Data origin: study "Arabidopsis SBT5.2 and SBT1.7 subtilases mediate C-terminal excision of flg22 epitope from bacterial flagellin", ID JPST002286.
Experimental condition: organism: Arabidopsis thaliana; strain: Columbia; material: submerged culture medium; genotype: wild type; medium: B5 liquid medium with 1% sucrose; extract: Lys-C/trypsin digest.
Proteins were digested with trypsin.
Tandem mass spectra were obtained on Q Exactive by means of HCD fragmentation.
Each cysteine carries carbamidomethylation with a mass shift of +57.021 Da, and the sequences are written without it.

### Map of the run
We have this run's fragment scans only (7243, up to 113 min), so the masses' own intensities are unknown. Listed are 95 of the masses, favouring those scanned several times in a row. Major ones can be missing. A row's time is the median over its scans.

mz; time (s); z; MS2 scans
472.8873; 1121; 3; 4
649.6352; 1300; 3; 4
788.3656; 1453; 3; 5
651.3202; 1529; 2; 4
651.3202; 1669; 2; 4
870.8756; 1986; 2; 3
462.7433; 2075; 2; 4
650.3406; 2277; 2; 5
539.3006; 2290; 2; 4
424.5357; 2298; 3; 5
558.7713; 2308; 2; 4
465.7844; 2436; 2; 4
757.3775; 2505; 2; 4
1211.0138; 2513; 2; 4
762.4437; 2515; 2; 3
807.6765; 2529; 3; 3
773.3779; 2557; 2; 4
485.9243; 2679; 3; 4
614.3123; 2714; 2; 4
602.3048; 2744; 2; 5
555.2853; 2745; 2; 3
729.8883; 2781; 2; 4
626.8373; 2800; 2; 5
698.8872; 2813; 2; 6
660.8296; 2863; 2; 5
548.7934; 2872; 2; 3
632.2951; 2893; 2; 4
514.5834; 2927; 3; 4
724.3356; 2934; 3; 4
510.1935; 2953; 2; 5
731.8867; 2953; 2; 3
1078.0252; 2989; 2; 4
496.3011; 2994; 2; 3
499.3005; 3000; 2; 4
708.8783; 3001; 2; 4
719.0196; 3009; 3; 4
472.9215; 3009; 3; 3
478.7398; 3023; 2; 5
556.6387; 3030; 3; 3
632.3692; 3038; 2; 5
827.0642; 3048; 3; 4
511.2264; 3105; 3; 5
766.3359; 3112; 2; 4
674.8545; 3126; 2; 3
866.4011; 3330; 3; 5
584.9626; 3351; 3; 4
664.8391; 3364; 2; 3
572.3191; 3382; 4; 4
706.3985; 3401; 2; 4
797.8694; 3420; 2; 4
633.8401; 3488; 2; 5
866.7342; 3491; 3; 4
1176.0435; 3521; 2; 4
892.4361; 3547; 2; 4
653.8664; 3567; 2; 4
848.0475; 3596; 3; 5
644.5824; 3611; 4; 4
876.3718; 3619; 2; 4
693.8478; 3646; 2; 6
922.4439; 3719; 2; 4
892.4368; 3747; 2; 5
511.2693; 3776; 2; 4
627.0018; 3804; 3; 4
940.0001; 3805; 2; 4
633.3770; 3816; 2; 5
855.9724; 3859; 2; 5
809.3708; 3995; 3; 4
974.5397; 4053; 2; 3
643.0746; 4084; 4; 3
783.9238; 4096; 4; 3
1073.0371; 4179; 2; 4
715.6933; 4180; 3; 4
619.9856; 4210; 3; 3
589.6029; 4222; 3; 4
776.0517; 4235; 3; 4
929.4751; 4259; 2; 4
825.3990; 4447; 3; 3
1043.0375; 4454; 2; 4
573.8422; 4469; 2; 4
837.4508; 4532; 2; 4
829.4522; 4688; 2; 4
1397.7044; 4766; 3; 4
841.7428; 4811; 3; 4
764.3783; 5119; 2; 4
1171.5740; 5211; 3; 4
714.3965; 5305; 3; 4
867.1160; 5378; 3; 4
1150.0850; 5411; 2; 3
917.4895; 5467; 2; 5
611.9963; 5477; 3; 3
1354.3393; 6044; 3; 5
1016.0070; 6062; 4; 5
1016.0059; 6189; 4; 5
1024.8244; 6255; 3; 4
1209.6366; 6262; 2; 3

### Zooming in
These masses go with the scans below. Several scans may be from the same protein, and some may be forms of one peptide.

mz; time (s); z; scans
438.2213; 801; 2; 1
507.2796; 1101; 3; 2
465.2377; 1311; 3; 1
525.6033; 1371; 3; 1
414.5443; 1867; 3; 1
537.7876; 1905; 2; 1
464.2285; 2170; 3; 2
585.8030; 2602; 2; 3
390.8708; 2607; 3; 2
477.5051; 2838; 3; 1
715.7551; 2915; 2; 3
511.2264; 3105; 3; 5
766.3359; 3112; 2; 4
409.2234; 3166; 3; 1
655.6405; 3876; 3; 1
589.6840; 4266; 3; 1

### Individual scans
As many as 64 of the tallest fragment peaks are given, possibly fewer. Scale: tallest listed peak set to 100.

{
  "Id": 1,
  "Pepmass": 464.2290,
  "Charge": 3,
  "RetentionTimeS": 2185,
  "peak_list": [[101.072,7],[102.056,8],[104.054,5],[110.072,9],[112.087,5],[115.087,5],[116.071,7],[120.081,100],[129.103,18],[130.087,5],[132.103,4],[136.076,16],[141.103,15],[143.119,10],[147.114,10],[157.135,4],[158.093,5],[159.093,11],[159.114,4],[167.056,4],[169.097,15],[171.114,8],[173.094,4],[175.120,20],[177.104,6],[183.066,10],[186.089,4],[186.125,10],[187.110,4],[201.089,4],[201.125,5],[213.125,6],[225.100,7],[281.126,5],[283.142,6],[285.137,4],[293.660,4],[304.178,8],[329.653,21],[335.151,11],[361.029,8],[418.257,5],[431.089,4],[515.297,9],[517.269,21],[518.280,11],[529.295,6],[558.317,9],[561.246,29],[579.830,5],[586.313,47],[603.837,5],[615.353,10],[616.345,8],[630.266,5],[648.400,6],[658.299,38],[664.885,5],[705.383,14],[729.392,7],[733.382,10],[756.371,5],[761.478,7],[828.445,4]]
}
Annotated peaks: 175.120 y1 +R, 335.151 y2 +C, 561.246 y4 +PE, 281.126 y4++, 658.299 y5 +P, 329.653 y5++, 304.178 b2 +RF, 529.295 b4 +PQ, 586.313 b5 +G, 293.660 b5++, 733.382 b6 +F, 158.093 y1-NH3, 558.317 a5, 705.383 a6, 186.089 int QG, 283.142 int PQG, 101.072 immonium Q, 102.056 immonium E, 112.087 immonium R-NH3, 120.081 immonium F
Best candidate: RFPQGFPPECR
Est. probability: 0.99
Alternatives: n/a
Source protein: Probable xyloglucan endotransglucosylase/hydrolase protein 16 (XTH16, Q8LG58, Arabidopsis thaliana)

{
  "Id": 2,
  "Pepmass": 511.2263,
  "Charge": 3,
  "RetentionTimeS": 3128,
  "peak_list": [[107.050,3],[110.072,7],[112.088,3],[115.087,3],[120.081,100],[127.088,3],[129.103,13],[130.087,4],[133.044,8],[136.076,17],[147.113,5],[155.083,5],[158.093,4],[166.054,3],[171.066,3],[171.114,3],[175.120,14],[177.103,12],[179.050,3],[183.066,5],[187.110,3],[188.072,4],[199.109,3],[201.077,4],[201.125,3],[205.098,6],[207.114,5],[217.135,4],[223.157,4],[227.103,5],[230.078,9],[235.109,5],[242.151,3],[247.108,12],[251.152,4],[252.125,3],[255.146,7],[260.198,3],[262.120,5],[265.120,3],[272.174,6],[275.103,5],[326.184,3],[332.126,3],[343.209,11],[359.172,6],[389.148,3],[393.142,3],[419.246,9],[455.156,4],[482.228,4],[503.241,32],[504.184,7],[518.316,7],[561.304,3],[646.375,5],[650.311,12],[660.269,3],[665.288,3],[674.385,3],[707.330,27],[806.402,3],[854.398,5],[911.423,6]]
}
Annotated peaks: 175.120 y1 +R, 272.174 y2 +P, 343.209 y3 +A, 503.241 y4 +C, 252.125 y4++, 650.311 y5 +F, 707.330 y6 +G, 854.398 y7 +F, 911.423 y8 +G, 158.093 y1-NH3, 255.146 y2-NH3, 326.184 y3-NH3, 275.103 b2-H2O, 332.126 b3-H2O, 389.148 b4-H2O, 660.269 b7-H2O, 265.120 a2, 177.103 int GF-CO, 205.098 int GF, 230.078 int GGD, 262.120 int GFG, 393.142 int YGGD, 112.088 immonium R-NH3, 120.081 immonium F, 133.044 immonium C(cam), 136.076 immonium Y
Best candidate: EYGGDVGFGFCAPR
Est. probability: 0.99
Alternatives: n/a
Source protein: Defensin-like protein 195 (ATTI1, Q42328, Arabidopsis thaliana)

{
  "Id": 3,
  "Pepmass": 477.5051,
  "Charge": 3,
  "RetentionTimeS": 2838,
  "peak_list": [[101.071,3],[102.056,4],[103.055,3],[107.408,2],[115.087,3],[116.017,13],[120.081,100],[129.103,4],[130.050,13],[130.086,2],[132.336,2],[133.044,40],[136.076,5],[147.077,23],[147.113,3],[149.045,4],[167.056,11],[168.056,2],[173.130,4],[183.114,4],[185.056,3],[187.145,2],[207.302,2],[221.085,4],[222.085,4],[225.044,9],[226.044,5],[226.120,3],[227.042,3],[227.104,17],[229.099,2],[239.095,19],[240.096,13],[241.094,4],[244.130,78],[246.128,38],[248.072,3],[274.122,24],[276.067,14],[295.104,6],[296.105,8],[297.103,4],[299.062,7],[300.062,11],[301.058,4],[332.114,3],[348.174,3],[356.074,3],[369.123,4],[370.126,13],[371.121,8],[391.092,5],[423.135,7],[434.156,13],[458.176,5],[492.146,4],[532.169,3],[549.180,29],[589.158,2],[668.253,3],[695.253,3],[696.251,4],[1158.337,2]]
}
Annotated peaks: 147.077 y1 +Q, 244.130 y2 +P, 274.122 b2 +CL, 434.156 b3 +C, 549.180 b4 +D, 696.251 b5 +F, 130.050 y1-NH3, 226.120 y2-H2O, 227.104 y2-NH3, 133.044 a1, 246.128 a2, 668.253 a5, 248.072 int CD-CO, 276.067 int CD, 391.092 int CDD, 423.135 int CDF, 101.071 immonium Q, 120.081 immonium F
Best candidate: CLCDFCDDTPQ
Est. probability: 0.99
Alternatives: n/a
Source protein: Defensin-like protein 195 (ATTI1, Q42328, Arabidopsis thaliana)

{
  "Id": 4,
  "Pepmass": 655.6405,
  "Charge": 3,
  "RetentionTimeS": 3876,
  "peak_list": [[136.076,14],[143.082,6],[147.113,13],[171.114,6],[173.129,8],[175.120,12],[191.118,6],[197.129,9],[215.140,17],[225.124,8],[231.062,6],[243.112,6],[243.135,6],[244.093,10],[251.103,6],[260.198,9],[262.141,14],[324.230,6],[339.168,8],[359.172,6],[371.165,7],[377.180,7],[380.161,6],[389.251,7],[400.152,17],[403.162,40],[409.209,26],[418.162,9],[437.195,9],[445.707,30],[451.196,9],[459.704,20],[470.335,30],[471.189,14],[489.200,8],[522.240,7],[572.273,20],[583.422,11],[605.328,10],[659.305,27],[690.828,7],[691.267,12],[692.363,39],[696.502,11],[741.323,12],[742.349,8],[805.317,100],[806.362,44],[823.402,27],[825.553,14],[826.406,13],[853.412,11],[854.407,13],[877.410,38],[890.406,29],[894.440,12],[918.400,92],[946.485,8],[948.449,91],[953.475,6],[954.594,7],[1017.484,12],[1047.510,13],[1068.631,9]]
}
Annotated peaks: 147.113 y1 +K, 262.141 y2 +D, 409.209 y3 +F, 572.273 y4 +Y, 659.305 y5 +S, 877.410 y7 +AF, 948.449 y8 +A, 1047.510 y9 +V, 691.267 b5, 805.317 b6 +N, 403.162 b6++, 918.400 b7 +L, 459.704 b7++, 741.323 b6-CH4SO, 854.407 b7-CH4SO, 953.475 b8-CH4SO, 890.406 a7, 143.082 int AA, 171.114 int VA, 244.093 int EN, 251.103 int SY, 377.180 int AAFS, 136.076 immonium Y
Best candidate: M[Oxidation]EREENLVAAFSYFDK
Est. probability: 0.99
Alternatives: n/a
Source protein: Calcium-dependent protein kinase 11 (CPK11, Q39016, Arabidopsis thaliana)
Further peaks fit a co-eluting peptide: ELNEELLPILK (2+), giving 243.135 b2, 260.198 y2, 470.335 y4, 583.422 y5, 696.502 y6, 954.594 y8, 1068.631 y9

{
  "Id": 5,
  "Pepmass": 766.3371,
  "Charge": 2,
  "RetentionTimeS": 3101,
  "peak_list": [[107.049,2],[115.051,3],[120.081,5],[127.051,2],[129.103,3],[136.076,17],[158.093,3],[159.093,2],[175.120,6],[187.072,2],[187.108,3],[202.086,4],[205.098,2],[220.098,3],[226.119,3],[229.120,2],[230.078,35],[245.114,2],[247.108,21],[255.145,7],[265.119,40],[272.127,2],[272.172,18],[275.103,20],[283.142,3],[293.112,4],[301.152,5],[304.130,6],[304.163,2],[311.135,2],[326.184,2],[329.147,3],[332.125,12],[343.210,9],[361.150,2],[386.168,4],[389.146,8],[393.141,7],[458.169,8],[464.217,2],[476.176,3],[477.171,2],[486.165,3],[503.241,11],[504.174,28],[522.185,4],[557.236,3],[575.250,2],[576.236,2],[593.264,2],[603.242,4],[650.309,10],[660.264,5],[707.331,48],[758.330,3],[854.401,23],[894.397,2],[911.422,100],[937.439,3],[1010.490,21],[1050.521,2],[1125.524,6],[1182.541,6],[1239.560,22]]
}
Same neutral mass as scan 2, at another charge and at about the same time. Shared peaks include scan 2's y1, y2, y3, y4, y5, y6, y7 and y8.
Annotated peaks: 175.120 y1 +R, 272.172 y2 +P, 343.210 y3 +A, 503.241 y4 +C, 650.309 y5 +F, 707.331 y6 +G, 854.401 y7 +F, 911.422 y8 +G, 1010.490 y9 +V, 1125.524 y10 +D, 1182.541 y11 +G, 1239.560 y12 +G, 293.112 b2 +EY, 522.185 b5 +GGD, 158.093 y1-NH3, 255.145 y2-NH3, 326.184 y3-NH3, 894.397 y8-NH3, 275.103 b2-H2O, 332.125 b3-H2O, 389.146 b4-H2O, 504.174 b5-H2O, 603.242 b6-H2O, 660.264 b7-H2O, 265.119 a2, 115.051 int GG, 205.098 int GF, 230.078 int GGD, 272.127 int GDV, 329.147 int GGDV, 393.141 int YGGD, 120.081 immonium F, 136.076 immonium Y
Best candidate: EYGGDVGFGFCAPR
Est. probability: 0.99
Alternatives: n/a
Source protein: Defensin-like protein 195 (ATTI1, Q42328, Arabidopsis thaliana)

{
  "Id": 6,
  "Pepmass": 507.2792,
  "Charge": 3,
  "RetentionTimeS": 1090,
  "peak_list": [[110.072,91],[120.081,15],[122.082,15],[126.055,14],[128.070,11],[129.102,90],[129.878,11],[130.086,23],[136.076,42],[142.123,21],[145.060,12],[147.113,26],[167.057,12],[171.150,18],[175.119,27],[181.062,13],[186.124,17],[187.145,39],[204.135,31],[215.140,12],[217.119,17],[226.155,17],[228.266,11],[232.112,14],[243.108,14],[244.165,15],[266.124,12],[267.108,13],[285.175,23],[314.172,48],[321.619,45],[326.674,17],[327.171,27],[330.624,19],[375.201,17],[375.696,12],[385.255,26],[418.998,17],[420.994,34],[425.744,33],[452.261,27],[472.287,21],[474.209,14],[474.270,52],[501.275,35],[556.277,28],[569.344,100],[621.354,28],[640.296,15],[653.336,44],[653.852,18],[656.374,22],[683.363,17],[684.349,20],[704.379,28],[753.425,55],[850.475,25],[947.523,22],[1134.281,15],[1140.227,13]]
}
Annotated peaks: 175.119 y1 +R, 385.255 y3 +PL, 472.287 y4 +S, 569.344 y5 +P, 285.175 y5++, 656.374 y6 +S, 753.425 y7 +P, 850.475 y8 +P, 425.744 y8++, 947.523 y9 +P, 474.270 y9++, 243.108 b2 +QN, 556.277 b5-NH3, 653.336 b6-NH3, 326.674 b6-H2O++, 327.171 b6-NH3++, 375.201 b7-H2O++, 375.696 b7-NH3++, 501.275 parent-H2O+++
Best candidate: QNTTKPPPSPSPLR
Est. probability: 0.99
Alternatives: n/a
Source protein: UDP-glucuronic acid decarboxylase 3 (UXS3, Q9FIE8, Arabidopsis thaliana)

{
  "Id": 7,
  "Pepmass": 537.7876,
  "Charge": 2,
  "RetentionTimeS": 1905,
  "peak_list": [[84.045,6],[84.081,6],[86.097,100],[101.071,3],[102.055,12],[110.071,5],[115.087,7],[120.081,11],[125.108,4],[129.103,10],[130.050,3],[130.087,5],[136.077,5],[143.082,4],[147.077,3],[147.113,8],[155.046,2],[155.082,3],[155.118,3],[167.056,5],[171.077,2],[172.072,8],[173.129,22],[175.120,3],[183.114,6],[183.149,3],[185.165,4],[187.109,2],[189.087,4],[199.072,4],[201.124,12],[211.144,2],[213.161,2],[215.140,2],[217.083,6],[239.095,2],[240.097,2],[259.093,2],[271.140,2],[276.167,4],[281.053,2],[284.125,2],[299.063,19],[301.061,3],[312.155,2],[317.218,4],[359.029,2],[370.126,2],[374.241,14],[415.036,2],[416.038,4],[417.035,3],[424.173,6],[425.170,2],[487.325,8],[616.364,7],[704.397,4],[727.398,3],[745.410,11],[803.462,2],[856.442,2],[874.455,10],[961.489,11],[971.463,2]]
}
Annotated peaks: 147.113 y1 +K, 317.218 y3 +GL, 374.241 y4 +G, 487.325 y5 +I, 616.364 y6 +E, 745.410 y7 +E, 874.455 y8 +E, 961.489 y9 +S, 201.124 b2 +LS, 129.103 y1-H2O, 130.087 y1-NH3, 727.398 y7-H2O, 856.442 y8-H2O, 183.114 b2-H2O, 312.155 b3-H2O, 173.129 a2, 189.087 int SE-CO, 199.072 int SE-H2O, 217.083 int SE, 259.093 int EE, 84.045 immonium E-H2O, 84.081 immonium K-NH3, 86.097 immonium L/I, 102.055 immonium E
Best candidate: LSEEEIGGLK
Est. probability: 0.99
Alternatives: n/a
Source protein: Calcium-dependent protein kinase 11 (CPK11, Q39016, Arabidopsis thaliana) (or a close relative)

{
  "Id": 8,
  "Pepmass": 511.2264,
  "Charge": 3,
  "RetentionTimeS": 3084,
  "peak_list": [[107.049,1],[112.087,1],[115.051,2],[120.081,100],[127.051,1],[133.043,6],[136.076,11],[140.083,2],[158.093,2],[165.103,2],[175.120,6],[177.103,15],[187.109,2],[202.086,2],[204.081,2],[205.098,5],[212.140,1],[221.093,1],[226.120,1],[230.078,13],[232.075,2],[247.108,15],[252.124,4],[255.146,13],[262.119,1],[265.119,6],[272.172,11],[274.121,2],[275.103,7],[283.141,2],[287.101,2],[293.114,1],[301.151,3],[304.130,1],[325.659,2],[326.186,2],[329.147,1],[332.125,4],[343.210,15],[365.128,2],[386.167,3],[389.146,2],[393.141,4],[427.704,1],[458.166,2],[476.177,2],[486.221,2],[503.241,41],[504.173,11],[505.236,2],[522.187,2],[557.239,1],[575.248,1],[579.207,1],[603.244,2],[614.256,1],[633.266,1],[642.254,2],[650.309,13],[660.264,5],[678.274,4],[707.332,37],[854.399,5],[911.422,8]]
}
Same precursor as scan 2. Recurring here: that scan's y2, y3, y4, y4++, y5, y6, y7 and y8.
Annotated peaks: 175.120 y1 +R, 272.172 y2 +P, 343.210 y3 +A, 503.241 y4 +C, 252.124 y4++, 650.309 y5 +F, 325.659 y5++, 707.332 y6 +G, 854.399 y7 +F, 427.704 y7++, 911.422 y8 +G, 293.114 b2 +EY, 522.187 b5 +GGD, 678.274 b7 +VG, 158.093 y1-NH3, 255.146 y2-NH3, 326.186 y3-NH3, 275.103 b2-H2O, 332.125 b3-H2O, 389.146 b4-H2O, 504.173 b5-H2O, 603.244 b6-H2O, 660.264 b7-H2O, 265.119 a2, 115.051 int GG, 177.103 int GF-CO, 204.081 int CA-CO, 205.098 int GF, 221.093 int YG, 230.078 int GGD, 232.075 int CA, 262.119 int GFG, 329.147 int GGDV, 365.128 int GFC, 393.141 int YGGD, 112.087 immonium R-NH3, 120.081 immonium F, 133.043 immonium C(cam), 136.076 immonium Y
Best candidate: EYGGDVGFGFCAPR
Est. probability: 0.99
Alternatives: n/a
Source protein: Defensin-like protein 195 (ATTI1, Q42328, Arabidopsis thaliana)

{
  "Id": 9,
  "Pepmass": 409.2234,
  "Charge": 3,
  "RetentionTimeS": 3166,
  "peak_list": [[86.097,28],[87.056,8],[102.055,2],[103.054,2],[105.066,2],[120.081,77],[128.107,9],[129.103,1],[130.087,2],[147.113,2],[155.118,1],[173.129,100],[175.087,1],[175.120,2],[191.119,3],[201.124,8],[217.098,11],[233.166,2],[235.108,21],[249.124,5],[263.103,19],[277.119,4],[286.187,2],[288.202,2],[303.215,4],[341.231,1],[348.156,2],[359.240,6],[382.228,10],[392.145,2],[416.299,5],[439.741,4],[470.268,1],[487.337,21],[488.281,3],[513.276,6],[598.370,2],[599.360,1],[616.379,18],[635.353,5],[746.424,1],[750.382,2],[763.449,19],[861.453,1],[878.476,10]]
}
Annotated peaks: 147.113 y1 +K, 303.215 y2 +R, 416.299 y3 +I, 487.337 y4 +A, 616.379 y5 +E, 763.449 y6 +F, 382.228 y6++, 878.476 y7 +D, 439.741 y7++, 513.276 y8++ +F, 201.124 b2 +SI, 129.103 y1-H2O, 130.087 y1-NH3, 286.187 y2-NH3, 598.370 y5-H2O, 746.424 y6-NH3, 861.453 y7-NH3, 173.129 a2, 235.108 int FD-CO, 249.124 int FE-CO, 263.103 int FD, 277.119 int FE, 341.231 int AIR, 348.156 int FEA, 392.145 int DFE, 86.097 immonium L/I, 102.055 immonium E, 120.081 immonium F
Best candidate: SIFDFEAIRK
Est. probability: 0.99
Alternatives: n/a
Source protein: Probable phosphoglucomutase, cytoplasmic 1 (At1g23190, O49299, Arabidopsis thaliana)

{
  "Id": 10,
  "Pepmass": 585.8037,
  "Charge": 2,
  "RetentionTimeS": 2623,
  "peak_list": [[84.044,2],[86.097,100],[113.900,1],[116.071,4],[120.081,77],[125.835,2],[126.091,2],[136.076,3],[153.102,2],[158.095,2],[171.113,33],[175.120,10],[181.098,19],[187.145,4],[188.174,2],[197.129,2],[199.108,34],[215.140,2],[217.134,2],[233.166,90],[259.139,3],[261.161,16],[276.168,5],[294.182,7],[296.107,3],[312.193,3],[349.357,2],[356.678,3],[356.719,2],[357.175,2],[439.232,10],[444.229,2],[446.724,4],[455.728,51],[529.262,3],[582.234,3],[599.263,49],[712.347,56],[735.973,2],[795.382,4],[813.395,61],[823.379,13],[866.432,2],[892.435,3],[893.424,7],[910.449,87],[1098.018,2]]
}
Annotated peaks: 175.120 y1 +R, 276.168 y2 +T, 439.232 y3 +Y, 599.263 y4 +C, 712.347 y5 +I, 356.678 y5++, 813.395 y6 +T, 910.449 y7 +P, 455.728 y7++, 529.262 y8++ +F, 261.161 b2 +IF, 158.095 y1-NH3, 259.139 y2-NH3, 582.234 y4-NH3, 795.382 y6-H2O, 892.435 y7-H2O, 893.424 y7-NH3, 446.724 y7-H2O++, 233.166 a2, 171.113 int PT-CO, 181.098 int PT-H2O, 187.145 int TI-CO, 197.129 int TI-H2O, 199.108 int PT, 215.140 int TI, 294.182 int PTI-H2O, 312.193 int PTI, 86.097 immonium L/I, 120.081 immonium F, 136.076 immonium Y
Best candidate: IFPTICYTR
Est. probability: 0.99
Alternatives: n/a
Source protein: Defensin-like protein 195 (ATTI1, Q42328, Arabidopsis thaliana)

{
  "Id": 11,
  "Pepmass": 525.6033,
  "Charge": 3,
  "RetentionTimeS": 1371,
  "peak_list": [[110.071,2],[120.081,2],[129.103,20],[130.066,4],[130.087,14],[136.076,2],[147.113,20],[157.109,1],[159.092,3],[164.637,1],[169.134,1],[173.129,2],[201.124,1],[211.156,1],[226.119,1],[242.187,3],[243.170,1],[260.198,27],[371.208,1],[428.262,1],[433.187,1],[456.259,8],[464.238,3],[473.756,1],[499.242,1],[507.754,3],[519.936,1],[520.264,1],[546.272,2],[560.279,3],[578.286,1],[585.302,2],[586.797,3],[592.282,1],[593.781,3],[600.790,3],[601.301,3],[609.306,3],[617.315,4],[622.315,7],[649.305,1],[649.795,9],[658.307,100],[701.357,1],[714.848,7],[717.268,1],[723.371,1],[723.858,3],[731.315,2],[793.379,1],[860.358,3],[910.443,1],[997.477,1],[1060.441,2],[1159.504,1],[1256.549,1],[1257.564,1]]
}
Annotated peaks: 147.113 y1 +K, 260.198 y2 +L, 560.279 y9++, 456.259 b4, 585.302 b5 +E, 371.208 b6++ +R, 464.238 b8++ +GE, 507.754 b9++ +S, 600.790 b10++ +W, 658.307 b11++ +D, 714.848 b12++ +L, 129.103 y1-H2O, 130.087 y1-NH3, 242.187 y2-H2O, 243.170 y2-NH3, 120.081 b2-NH3++, 910.443 b8-NH3, 997.477 b9-NH3, 499.242 b9-NH3++, 592.282 b10-NH3++, 649.305 b11-H2O++, 649.795 b11-NH3++, 428.262 a4, 159.092 immonium W
Best candidate: RVAEERGESWDLK
Est. probability: 0.99
Alternatives: n/a
Source protein: Ferredoxin--NADP reductase, root isozyme 2, chloroplastic (RFNR2, Q9S9P8, Arabidopsis thaliana)

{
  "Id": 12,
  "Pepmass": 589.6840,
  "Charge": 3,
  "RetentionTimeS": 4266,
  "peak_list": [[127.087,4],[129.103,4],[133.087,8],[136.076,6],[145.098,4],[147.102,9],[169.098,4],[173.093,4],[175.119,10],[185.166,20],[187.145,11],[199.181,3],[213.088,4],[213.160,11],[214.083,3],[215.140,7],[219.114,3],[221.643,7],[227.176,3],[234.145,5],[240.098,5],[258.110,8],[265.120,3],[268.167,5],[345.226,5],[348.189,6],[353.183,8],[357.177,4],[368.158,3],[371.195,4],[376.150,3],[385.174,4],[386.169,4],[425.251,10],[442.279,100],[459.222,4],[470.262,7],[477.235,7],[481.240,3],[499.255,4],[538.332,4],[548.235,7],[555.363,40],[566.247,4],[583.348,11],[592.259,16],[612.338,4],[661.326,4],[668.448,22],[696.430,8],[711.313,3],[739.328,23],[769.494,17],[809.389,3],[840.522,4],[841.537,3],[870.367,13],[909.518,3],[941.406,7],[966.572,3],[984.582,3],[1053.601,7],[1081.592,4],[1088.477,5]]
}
Annotated peaks: 175.119 y1 +R, 345.226 y3 +AV, 442.279 y4 +P, 221.643 y4++, 555.363 y5 +L, 668.448 y6 +L, 769.494 y7 +T, 984.582 y10 +GSA, 213.160 b2 +LV, 470.262 b4 +EQ, 583.348 b5 +L, 696.430 b6 +L, 425.251 y4-NH3, 538.332 y5-NH3, 966.572 y10-H2O, 1053.601 y11-H2O, 1081.592 b11-H2O, 185.166 a2, 169.098 int PA, 187.145 int TL-CO, 199.181 int LL-CO, 215.140 int TL, 227.176 int LL, 240.098 int EQ-H2O, 258.110 int EQ, 268.167 int PAV, 353.183 int EQL-H2O, 357.177 int VEQ, 371.195 int EQL
Best candidate: LVEQLLSGSATLLPAVR
Est. probability: 0.99
Alternatives: n/a
Source protein: Conserved domain protein (PSPTO_0403, Q88AI7, Pseudomonas syringae)
Further peaks fit a co-eluting peptide: ATETYIFAMFDENSK (3+), giving 173.093 b2, 234.145 y2, 348.189 y3, 477.235 y4, 566.247 b5, 592.259 y5, 739.328 y6, 870.367 y7, 941.406 y8, 1088.477 y9

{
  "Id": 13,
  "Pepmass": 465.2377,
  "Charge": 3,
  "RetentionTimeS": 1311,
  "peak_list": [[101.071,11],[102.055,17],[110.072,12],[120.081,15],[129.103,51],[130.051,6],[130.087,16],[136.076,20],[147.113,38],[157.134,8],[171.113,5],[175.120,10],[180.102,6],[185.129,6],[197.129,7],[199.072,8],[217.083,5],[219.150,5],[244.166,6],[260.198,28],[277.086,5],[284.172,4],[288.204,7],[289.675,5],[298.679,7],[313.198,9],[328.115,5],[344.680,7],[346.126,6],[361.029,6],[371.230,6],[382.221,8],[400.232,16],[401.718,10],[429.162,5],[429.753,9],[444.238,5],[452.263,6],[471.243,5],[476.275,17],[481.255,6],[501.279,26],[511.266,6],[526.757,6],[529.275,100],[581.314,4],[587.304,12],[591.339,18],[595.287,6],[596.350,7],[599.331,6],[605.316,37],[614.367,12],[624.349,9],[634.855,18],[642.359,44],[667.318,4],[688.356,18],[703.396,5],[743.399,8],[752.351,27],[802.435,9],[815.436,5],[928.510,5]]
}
Annotated peaks: 147.113 y1 +K, 260.198 y2 +I, 476.275 y4 +SE, 605.316 y5 +E, 752.351 y6 +M[Oxidation], 313.198 b3 +RVG, 400.232 b4 +S, 529.275 b5 +E, 642.359 b6 +L, 129.103 y1-H2O, 130.087 y1-NH3, 371.230 y3-H2O, 587.304 y5-H2O, 688.356 y6-CH4SO, 120.081 b2-NH3++, 382.221 b4-H2O, 511.266 b5-H2O, 624.349 b6-H2O, 501.279 a5, 614.367 a6, 199.072 int SE-H2O, 217.083 int SE, 277.086 int M[Oxidation]E, 328.115 int ESE-H2O, 346.126 int ESE, 102.055 immonium E
Best candidate: RVGSELM[Oxidation]ESEIK
Est. probability: 0.99
Alternatives: n/a
Source protein: Calcium-dependent protein kinase 11 (CPK11, Q39016, Arabidopsis thaliana) (or a close relative)

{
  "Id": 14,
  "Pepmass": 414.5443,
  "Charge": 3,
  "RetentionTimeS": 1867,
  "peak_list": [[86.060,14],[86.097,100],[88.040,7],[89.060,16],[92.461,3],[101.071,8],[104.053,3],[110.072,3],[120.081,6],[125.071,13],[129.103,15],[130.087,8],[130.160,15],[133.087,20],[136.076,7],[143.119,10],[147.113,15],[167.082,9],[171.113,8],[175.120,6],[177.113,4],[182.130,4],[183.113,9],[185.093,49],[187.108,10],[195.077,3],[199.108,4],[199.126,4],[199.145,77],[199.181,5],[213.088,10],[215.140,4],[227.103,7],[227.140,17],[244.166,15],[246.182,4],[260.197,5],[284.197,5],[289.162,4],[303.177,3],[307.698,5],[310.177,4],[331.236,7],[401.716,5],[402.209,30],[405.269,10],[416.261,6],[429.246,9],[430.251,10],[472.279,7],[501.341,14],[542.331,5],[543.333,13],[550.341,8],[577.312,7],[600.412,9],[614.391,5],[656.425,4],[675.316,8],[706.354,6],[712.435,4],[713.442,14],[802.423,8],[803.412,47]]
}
Annotated peaks: none
Best candidate: no reliable match

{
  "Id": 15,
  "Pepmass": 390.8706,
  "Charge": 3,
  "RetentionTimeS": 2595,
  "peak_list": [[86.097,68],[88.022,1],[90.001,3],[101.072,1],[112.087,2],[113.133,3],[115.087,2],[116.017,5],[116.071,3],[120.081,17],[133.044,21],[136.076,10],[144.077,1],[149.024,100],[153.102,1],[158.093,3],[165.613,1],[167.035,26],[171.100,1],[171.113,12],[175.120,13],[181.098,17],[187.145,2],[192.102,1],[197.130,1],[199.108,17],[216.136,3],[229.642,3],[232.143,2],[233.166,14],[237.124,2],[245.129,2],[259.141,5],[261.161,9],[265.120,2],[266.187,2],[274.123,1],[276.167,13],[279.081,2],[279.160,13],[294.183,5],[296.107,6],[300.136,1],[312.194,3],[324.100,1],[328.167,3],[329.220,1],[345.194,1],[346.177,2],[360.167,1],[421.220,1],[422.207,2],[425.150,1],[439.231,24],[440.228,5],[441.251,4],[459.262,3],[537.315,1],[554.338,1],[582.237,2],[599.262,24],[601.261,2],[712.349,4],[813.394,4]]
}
Same neutral mass as scan 10, at another charge and at about the same time. The peaks in common include scan 10's b2, y1, y2, y3, y4, y5 and y6.
Annotated peaks: 175.120 y1 +R, 276.167 y2 +T, 439.231 y3 +Y, 599.262 y4 +C, 300.136 y4++, 712.349 y5 +I, 813.394 y6 +T, 261.161 b2 +IF, 459.262 b4 +PT, 158.093 y1-NH3, 259.141 y2-NH3, 421.220 y3-H2O, 422.207 y3-NH3, 582.237 y4-NH3, 441.251 b4-H2O, 554.338 b5-H2O, 233.166 a2, 171.113 int PT-CO, 181.098 int PT-H2O, 199.108 int PT, 237.124 int YT-CO, 245.129 int FP, 265.120 int YT, 274.123 int IC, 294.183 int PTI-H2O, 296.107 int CY-CO, 312.194 int PTI, 324.100 int CY, 328.167 int FPT-H2O, 346.177 int FPT, 425.150 int CYT, 86.097 immonium L/I, 112.087 immonium R-NH3, 120.081 immonium F, 133.044 immonium C(cam), 136.076 immonium Y
Best candidate: IFPTICYTR
Est. probability: 0.99
Alternatives: n/a
Source protein: Defensin-like protein 195 (ATTI1, Q42328, Arabidopsis thaliana)

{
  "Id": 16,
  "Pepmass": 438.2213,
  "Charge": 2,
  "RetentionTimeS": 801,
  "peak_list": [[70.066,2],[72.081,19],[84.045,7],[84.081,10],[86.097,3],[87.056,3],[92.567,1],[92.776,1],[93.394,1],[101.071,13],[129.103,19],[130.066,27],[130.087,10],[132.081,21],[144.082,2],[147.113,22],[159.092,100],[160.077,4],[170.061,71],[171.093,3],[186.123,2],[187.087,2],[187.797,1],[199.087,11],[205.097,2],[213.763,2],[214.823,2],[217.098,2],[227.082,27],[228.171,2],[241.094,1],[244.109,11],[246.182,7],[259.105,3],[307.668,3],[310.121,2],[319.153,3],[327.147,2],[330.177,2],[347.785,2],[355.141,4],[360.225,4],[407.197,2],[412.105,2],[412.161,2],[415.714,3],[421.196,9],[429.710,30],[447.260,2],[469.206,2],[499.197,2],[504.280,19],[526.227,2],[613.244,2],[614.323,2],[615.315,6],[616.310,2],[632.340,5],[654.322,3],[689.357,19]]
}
Annotated peaks: 147.113 y1 +K, 246.182 y2 +V, 360.225 y3 +N, 447.260 y4 +S, 504.280 y5 +G, 632.340 y6 +Q, 689.357 y7 +G, 244.109 b2 +WG, 129.103 y1-H2O, 130.087 y1-NH3, 228.171 y2-H2O, 614.323 y6-H2O, 615.315 y6-NH3, 307.668 y6-H2O++, 355.141 b3-NH3, 412.161 b4-NH3, 499.197 b5-NH3, 613.244 b6-NH3, 429.710 parent-NH3++, 241.094 int GSN-H2O, 259.105 int GSN, 72.081 immonium V, 84.045 immonium Q-NH3, 84.081 immonium K-NH3, 87.056 immonium N, 101.071 immonium Q, 159.092 immonium W
Best candidate: WGQGSNVK
Est. probability: 0.99
Alternatives: n/a
Source protein: Defensin-like protein 195 (ATTI1, Q42328, Arabidopsis thaliana)

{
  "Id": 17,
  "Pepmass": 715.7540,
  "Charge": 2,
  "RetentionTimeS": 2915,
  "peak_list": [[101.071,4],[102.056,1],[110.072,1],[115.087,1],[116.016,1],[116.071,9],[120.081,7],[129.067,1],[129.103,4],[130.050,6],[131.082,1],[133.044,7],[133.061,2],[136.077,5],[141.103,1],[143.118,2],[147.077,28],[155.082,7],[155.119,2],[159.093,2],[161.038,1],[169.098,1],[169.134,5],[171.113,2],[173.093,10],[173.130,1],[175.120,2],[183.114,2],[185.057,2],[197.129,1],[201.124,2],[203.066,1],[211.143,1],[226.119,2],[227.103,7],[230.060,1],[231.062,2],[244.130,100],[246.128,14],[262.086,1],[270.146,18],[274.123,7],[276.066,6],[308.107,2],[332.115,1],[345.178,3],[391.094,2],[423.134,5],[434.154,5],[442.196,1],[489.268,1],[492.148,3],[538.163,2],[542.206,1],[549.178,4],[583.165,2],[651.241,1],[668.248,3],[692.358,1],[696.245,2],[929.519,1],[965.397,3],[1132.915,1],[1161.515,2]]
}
The same neutral mass as scan 3, in a different charge state. The peaks in common include scan 3's b2, b3, b4, b5, y1 and y2.
Annotated peaks: 147.077 y1 +Q, 244.130 y2 +P, 345.178 y3 +T, 274.123 b2 +CL, 434.154 b3 +C, 549.178 b4 +D, 696.245 b5 +F, 129.067 y1-H2O, 130.050 y1-NH3, 226.119 y2-H2O, 227.103 y2-NH3, 442.196 y4-H2O, 133.044 a1, 246.128 a2, 203.066 int DD-CO, 231.062 int DD, 276.066 int CD, 308.107 int FC, 391.094 int CDD, 423.134 int CDF, 538.163 int DFCD, 583.165 int CDFC, 101.071 immonium Q, 120.081 immonium F
Best candidate: CLCDFCDDTPQ
Est. probability: 0.99
Alternatives: n/a
Source protein: Defensin-like protein 195 (ATTI1, Q42328, Arabidopsis thaliana)

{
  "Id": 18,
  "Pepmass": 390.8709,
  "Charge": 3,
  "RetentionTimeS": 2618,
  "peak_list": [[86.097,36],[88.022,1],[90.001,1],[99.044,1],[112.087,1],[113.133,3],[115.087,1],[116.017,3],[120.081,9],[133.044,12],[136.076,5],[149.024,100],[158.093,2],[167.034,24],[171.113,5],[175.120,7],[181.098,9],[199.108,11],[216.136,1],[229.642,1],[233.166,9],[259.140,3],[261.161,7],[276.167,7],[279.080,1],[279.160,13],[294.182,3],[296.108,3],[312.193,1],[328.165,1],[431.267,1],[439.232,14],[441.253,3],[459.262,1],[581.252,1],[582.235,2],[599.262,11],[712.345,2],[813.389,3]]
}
The same precursor as scan 15 and at about the same time. Recurring here: scan 15's b2, b4, y1, y2, y3, y4, y5 and y6.
Annotated peaks: 175.120 y1 +R, 276.167 y2 +T, 439.232 y3 +Y, 599.262 y4 +C, 712.345 y5 +I, 813.389 y6 +T, 261.161 b2 +IF, 459.262 b4 +PT, 158.093 y1-NH3, 259.140 y2-NH3, 581.252 y4-H2O, 582.235 y4-NH3, 441.253 b4-H2O, 233.166 a2, 431.267 a4, 294.182 int PTI-H2O, 312.193 int PTI, 86.097 immonium L/I, 112.087 immonium R-NH3, 120.081 immonium F, 133.044 immonium C(cam), 136.076 immonium Y
Best candidate: IFPTICYTR
Est. probability: 0.99
Alternatives: n/a
Source protein: Defensin-like protein 195 (ATTI1, Q42328, Arabidopsis thaliana)

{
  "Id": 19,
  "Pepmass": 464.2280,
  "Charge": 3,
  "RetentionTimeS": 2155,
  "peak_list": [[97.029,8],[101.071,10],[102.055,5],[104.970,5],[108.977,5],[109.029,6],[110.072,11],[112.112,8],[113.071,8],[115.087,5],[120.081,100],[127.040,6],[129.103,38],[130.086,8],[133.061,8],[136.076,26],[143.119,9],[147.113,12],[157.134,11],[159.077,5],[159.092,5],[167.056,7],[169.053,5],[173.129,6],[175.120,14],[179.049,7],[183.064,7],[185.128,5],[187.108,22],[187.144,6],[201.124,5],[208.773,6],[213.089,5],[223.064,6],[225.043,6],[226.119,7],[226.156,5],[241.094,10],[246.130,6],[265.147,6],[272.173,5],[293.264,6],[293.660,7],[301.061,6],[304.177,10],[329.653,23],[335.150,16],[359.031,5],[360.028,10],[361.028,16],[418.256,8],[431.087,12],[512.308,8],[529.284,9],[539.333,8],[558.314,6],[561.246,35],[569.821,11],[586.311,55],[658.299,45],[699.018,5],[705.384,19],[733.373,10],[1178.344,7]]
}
The same precursor as scan 1 and at about the same time. The peaks in common include scan 1's b5, b5++, b6, y1, y2, y4, y5 and y5++.
Annotated peaks: 175.120 y1 +R, 335.150 y2 +C, 561.246 y4 +PE, 658.299 y5 +P, 329.653 y5++, 304.177 b2 +RF, 529.284 b4 +PQ, 265.147 b4++, 586.311 b5 +G, 293.660 b5++, 733.373 b6 +F, 558.314 a5, 705.384 a6, 226.119 int PQ, 101.071 immonium Q, 102.055 immonium E, 120.081 immonium F
Best candidate: RFPQGFPPECR
Est. probability: 0.99
Alternatives: n/a
Source protein: Probable xyloglucan endotransglucosylase/hydrolase protein 16 (XTH16, Q8LG58, Arabidopsis thaliana)

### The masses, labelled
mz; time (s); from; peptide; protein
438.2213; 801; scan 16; WGQGSNVK; ATTI1
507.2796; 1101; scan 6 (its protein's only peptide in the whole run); QNTTKPPPSPSPLR; UXS3 (rests on one peptide)
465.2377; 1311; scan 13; RVGSELM[Oxidation]ESEIK; CPK11 (or a close relative)
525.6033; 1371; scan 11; RVAEERGESWDLK; RFNR2
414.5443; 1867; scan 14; unknown; -
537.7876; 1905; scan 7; LSEEEIGGLK; CPK11 (or a close relative)
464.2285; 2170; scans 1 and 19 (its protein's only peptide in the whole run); RFPQGFPPECR; XTH16 (rests on one peptide)
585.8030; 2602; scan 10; IFPTICYTR; ATTI1
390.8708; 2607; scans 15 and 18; IFPTICYTR; ATTI1
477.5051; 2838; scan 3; CLCDFCDDTPQ; ATTI1
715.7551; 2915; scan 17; CLCDFCDDTPQ; ATTI1
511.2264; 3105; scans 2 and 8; EYGGDVGFGFCAPR; ATTI1
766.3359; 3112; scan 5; EYGGDVGFGFCAPR; ATTI1
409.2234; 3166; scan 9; SIFDFEAIRK; At1g23190
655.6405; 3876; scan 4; M[Oxidation]EREENLVAAFSYFDK; CPK11
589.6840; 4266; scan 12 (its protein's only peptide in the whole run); LVEQLLSGSATLLPAVR; Conserved domain protein (Q88AI7) (rests on one peptide)

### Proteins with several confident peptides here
- Scans 2, 3, 5, 8, 10, 15, 16, 17 and 18: 4 peptides of Defensin-like protein 195 (ATTI1, Q42328, Arabidopsis thaliana). These scans cover residues 35-57 and 71-89 of its 89 residues.
- Scans 4, 7 and 13: 3 peptides of Calcium-dependent protein kinase 11 (CPK11, Q39016, Arabidopsis thaliana). These scans cover residues 324-333, 358-369 and 398-413 of its 495 residues. 2 of the peptides could also come from a close relative.